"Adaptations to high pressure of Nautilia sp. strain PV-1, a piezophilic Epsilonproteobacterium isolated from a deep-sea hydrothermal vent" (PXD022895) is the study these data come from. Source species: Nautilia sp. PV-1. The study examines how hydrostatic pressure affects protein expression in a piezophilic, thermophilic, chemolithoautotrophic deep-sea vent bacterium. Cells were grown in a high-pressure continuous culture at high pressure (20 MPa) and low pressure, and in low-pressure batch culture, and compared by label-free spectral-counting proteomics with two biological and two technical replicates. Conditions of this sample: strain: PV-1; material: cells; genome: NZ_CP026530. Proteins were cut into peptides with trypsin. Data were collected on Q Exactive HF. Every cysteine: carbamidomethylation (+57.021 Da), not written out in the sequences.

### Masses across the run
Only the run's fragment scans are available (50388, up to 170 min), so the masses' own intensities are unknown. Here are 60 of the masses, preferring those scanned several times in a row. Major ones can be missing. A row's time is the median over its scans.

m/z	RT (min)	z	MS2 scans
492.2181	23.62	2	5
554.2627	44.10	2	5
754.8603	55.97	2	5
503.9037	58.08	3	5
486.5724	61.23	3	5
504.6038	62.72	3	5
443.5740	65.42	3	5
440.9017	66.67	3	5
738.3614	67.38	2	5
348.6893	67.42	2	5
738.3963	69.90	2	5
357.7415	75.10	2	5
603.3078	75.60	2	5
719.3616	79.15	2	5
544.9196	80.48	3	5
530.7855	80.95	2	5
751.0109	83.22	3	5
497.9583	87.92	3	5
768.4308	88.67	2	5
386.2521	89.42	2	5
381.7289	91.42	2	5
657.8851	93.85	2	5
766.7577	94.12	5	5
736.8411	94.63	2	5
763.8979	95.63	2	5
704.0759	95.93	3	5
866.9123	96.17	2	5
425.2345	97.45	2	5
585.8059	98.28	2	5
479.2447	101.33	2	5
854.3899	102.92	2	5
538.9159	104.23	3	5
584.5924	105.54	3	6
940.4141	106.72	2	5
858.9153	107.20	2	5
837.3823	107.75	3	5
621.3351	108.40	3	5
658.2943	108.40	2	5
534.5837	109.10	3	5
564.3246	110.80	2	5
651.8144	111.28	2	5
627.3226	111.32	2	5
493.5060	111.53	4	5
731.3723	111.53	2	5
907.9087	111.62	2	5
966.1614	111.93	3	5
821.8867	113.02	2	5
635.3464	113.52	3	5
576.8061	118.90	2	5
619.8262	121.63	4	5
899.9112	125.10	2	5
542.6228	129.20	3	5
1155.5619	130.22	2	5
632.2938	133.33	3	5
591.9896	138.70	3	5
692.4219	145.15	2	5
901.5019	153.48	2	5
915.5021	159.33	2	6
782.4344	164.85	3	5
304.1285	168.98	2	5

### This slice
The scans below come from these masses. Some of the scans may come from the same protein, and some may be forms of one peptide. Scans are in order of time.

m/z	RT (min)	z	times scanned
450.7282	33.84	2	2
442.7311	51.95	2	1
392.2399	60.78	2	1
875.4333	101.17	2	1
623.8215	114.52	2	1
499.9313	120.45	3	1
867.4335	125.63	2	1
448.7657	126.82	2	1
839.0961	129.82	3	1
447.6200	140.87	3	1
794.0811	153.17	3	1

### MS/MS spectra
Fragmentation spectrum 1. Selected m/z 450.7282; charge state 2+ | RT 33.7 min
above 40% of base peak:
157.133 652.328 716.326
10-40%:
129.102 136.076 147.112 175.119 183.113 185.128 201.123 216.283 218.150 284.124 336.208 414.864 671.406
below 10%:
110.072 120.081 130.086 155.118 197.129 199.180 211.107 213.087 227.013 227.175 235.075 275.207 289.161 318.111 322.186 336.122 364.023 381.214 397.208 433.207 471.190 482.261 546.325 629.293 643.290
Interpretation: AISM[Oxidation]TYAK
Estimated probability: 99%
Protein: cysteine desulfurase (NAMH_0812, B9L9A7, Nautilia profundicola)
Annotated peaks:
147.112,y1
218.150,y2
381.214,y3
482.261,y4
629.293,y5
716.326,y6
185.128,b2
129.102,y1-H2O
130.086,y1-NH3
201.123,y2-NH3
652.328,y6-CH4SO
157.133,a2
235.075,int SM[Oxidation]
318.111,int SM[Oxidation]T-H2O
336.122,int SM[Oxidation]T
136.076,Imm-Y

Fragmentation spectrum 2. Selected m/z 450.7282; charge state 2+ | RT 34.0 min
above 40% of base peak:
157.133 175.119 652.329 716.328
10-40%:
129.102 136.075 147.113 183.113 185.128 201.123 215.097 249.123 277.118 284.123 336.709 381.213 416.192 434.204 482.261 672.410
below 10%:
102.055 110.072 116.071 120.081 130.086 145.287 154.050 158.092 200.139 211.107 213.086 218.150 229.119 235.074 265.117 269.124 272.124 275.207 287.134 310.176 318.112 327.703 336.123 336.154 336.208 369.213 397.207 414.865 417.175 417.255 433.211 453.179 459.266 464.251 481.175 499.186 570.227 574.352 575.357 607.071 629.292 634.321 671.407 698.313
The same precursor as scan 1 and at about the same time. The peaks in common include that scan's b2, y1, y2, y3, y4, y5 and y6.
Interpretation: AISM[Oxidation]TYAK
Estimated probability: 99%
Protein: cysteine desulfurase (NAMH_0812, B9L9A7, Nautilia profundicola)
Annotated peaks:
147.113,y1
218.150,y2
381.213,y3
482.261,y4
629.292,y5
716.328,y6
185.128,b2
129.102,y1-H2O
130.086,y1-NH3
200.139,y2-H2O
201.123,y2-NH3
464.251,y4-H2O
652.329,y6-CH4SO
698.313,y6-H2O
157.133,a2
318.112,int SM[Oxidation]T-H2O
336.123,int SM[Oxidation]T
336.154,int TYA
499.186,int SM[Oxidation]TY
136.075,Imm-Y

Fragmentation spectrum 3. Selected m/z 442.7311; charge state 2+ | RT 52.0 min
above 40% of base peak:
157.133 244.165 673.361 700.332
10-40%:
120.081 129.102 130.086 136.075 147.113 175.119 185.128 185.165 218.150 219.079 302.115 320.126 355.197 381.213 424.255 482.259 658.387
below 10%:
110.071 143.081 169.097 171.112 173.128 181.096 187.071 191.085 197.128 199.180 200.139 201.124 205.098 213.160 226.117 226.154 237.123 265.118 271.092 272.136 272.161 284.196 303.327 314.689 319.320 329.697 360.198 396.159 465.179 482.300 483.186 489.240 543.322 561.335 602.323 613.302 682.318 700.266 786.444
Against scan 1, the neutral mass is about 15.99 Da lighter. Shared peaks include scan 1's b2, y1, y2, y3 and y4. Shifted by that mass: scan 1's y5 to 613.302, y6 to 700.332.
Interpretation: AISMTYAK
Estimated probability: 99%
Protein: cysteine desulfurase (NAMH_0812, B9L9A7, Nautilia profundicola)
Annotated peaks:
147.113,y1
218.150,y2
381.213,y3
482.259,y4
613.302,y5
700.332,y6
185.128,b2
272.161,b3
129.102,y1-H2O
130.086,y1-NH3
200.139,y2-H2O
201.124,y2-NH3
682.318,y6-H2O
157.133,a2
244.165,a3
191.085,int SM-CO
219.079,int SM
237.123,int TY-CO
265.118,int TY
302.115,int SMT-H2O
320.126,int SMT
396.159,int MTY
136.075,Imm-Y
Another precursor seems to contribute: VIAIEANR (2+, m/z 443.26): y1 175.119, b2 213.160, b3 284.196, y3 360.198, y4 489.240, y5 602.323, y6 673.361, y7 786.444

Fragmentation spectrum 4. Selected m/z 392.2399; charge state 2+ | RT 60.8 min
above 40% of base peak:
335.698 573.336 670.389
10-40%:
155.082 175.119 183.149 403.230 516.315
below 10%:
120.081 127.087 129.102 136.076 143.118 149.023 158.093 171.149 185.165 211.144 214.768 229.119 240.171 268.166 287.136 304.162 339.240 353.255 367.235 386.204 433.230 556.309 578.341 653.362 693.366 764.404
Interpretation: LPGIVER
Estimated probability: 99%
Protein: cysteine desulfurase (NAMH_0812, B9L9A7, Nautilia profundicola)
Annotated peaks:
175.119,y1
304.162,y2
403.230,y3
516.315,y4
573.336,y5
670.389,y6
335.698,y6++
211.144,b2
268.166,b3
158.093,y1-NH3
287.136,y2-NH3
386.204,y3-NH3
556.309,y5-NH3
653.362,y6-NH3
183.149,a2
240.171,a3
127.087,int PG-CO
155.082,int PG
229.119,int VE
367.235,int PGIV

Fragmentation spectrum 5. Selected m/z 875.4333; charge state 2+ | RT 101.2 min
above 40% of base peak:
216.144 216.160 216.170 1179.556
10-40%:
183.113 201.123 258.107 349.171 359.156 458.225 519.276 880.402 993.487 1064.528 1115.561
Interpretation: VTEQIDALDVM[Oxidation]AVDSK
Estimated probability: 99%
Protein: Abc transporter, permease protein (NAMH_0975, B9L9R8, Nautilia profundicola)
Annotated peaks:
349.171,y3
519.276,y5
880.402,y8
993.487,y9
1064.528,y10
1179.556,y11
201.123,b2
458.225,b4
1115.561,y11-CH4SO
183.113,b2-H2O
258.107,int EQ
359.156,int TEQ

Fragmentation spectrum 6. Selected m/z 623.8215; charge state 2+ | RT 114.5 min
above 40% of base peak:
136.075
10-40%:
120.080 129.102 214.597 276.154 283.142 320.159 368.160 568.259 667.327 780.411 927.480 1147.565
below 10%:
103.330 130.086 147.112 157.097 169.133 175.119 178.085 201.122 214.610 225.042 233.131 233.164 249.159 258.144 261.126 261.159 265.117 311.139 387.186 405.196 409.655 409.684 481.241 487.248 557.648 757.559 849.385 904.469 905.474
Interpretation: none found

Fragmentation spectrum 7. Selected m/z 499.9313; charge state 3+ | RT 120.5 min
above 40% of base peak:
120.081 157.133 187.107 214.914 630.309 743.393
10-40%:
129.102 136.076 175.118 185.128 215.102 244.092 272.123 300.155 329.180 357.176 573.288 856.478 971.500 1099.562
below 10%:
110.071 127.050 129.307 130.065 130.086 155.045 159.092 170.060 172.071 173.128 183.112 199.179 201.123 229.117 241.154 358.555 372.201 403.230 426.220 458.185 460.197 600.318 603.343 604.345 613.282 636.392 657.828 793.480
Interpretation: GLEVGADIIGFNHR
Estimated probability: 99%
Protein: Indole-3-glycerol phosphate synthase (trpC, B9LAF4, Nautilia profundicola)
Annotated peaks:
175.118,y1
426.220,y3
573.288,y4
630.309,y5
743.393,y6
372.201,y6++
856.478,y7
971.500,y8
1099.562,y10
300.155,b3
613.282,y5-NH3
201.123,int EV-CO
229.117,int EV
244.092,int GAD
357.176,int EVGA
110.071,Imm-H
120.081,Imm-F

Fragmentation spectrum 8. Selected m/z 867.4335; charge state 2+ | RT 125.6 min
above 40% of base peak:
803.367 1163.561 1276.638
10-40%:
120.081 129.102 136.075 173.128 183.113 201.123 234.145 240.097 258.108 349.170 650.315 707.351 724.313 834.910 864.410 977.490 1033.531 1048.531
Against scan 5, the neutral mass is about 16.00 Da lighter. Shared peaks include that scan's b2 and y3. Moved by the same mass: scan 5's y8 to 864.410, y9 to 977.490, y10 to 1048.531, y11 to 1163.561.
Interpretation: VTEQIDALDVMAVDSK
Estimated probability: 99%
Protein: Abc transporter, permease protein (NAMH_0975, B9L9R8, Nautilia profundicola)
Annotated peaks:
234.145,y2
349.170,y3
650.315,y6
864.410,y8
977.490,y9
1048.531,y10
1163.561,y11
1276.638,y12
201.123,b2
129.102,y1-H2O
183.113,b2-H2O
173.128,a2
240.097,int EQ-H2O
258.108,int EQ

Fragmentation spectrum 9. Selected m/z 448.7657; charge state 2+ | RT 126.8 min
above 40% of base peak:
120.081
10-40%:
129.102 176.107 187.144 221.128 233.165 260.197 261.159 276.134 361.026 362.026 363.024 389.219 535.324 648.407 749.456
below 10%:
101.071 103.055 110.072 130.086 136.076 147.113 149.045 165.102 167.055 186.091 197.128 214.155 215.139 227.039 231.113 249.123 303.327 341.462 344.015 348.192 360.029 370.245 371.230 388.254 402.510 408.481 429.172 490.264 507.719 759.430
Interpretation: FTIFQLK
Estimated probability: 99%
Protein: Abc transporter, permease protein (NAMH_0975, B9L9R8, Nautilia profundicola)
Annotated peaks:
147.113,y1
260.197,y2
388.254,y3
535.324,y4
648.407,y5
749.456,y6
249.123,b2
129.102,y1-H2O
130.086,y1-NH3
370.245,y3-H2O
371.230,y3-NH3
231.113,b2-H2O
221.128,a2
187.144,int TI-CO
197.128,int TI-H2O
215.139,int TI
233.165,int IF-CO
261.159,int IF
276.134,int FQ
389.219,int IFQ
490.264,int TIFQ
101.071,Imm-Q
120.081,Imm-F

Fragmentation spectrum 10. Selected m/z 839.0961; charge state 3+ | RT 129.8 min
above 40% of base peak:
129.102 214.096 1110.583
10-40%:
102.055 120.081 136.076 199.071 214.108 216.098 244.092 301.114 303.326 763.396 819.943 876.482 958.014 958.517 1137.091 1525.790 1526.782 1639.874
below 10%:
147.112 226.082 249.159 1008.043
Interpretation: unidentified

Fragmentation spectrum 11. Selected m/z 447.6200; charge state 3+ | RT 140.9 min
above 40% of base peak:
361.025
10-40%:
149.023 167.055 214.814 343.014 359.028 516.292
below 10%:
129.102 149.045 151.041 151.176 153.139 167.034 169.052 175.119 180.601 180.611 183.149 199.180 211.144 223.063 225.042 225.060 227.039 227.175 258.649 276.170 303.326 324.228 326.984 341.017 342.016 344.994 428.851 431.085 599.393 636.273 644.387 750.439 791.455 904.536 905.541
Interpretation: LLPLFLKPPFR
Estimated probability: 85%
Protein: Abc transporter, permease protein (NAMH_0975, B9L9R8, Nautilia profundicola)
Annotated peaks:
175.119,y1
516.292,y4
258.649,y4++
644.387,y5
904.536,y7
227.175,b2
324.228,b3
199.180,a2
905.541,y7 isotope

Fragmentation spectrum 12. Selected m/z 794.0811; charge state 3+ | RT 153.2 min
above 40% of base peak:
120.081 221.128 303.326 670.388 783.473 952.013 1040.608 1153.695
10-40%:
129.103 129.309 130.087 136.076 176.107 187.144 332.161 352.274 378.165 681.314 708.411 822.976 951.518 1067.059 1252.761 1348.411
Interpretation: FTTEEEIDYVIEKLPGIVER
Estimated probability: 90%
Protein: cysteine desulfurase (NAMH_0812, B9L9A7, Nautilia profundicola)
Annotated peaks:
670.388,y6
783.473,y7
1040.608,y9
1153.695,y10
1252.761,y11
708.411,y12++
951.518,y16++
332.161,b3-H2O
221.128,a2
378.165,int DYV
120.081,Imm-F
136.076,Imm-Y

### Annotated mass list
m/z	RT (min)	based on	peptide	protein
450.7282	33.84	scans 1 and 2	AISM[Oxidation]TYAK	cysteine desulfurase (B9L9A7)
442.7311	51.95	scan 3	AISMTYAK	cysteine desulfurase (B9L9A7)
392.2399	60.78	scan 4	LPGIVER	cysteine desulfurase (B9L9A7)
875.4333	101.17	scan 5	VTEQIDALDVM[Oxidation]AVDSK	Abc transporter, permease protein (B9L9R8)
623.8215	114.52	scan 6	unknown	-
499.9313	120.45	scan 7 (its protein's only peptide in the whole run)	GLEVGADIIGFNHR	trpC (rests on one peptide)
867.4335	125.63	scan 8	VTEQIDALDVMAVDSK	Abc transporter, permease protein (B9L9R8)
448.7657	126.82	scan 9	FTIFQLK	Abc transporter, permease protein (B9L9R8)
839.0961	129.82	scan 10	unknown	-
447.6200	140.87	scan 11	LLPLFLKPPFR	Abc transporter, permease protein (B9L9R8)
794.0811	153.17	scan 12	FTTEEEIDYVIEKLPGIVER	cysteine desulfurase (B9L9A7)

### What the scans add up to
- Scans 1, 2, 3, 4 and 12: 3 peptides of cysteine desulfurase (NAMH_0812, B9L9A7, Nautilia profundicola). These scans cover residues 357-376 and 379-386 of its 390 residues.
- Scans 5, 8, 9 and 11: 3 peptides of Abc transporter, permease protein (NAMH_0975, B9L9R8, Nautilia profundicola). These scans cover residues 23-40 and 125-140 of its 259 residues.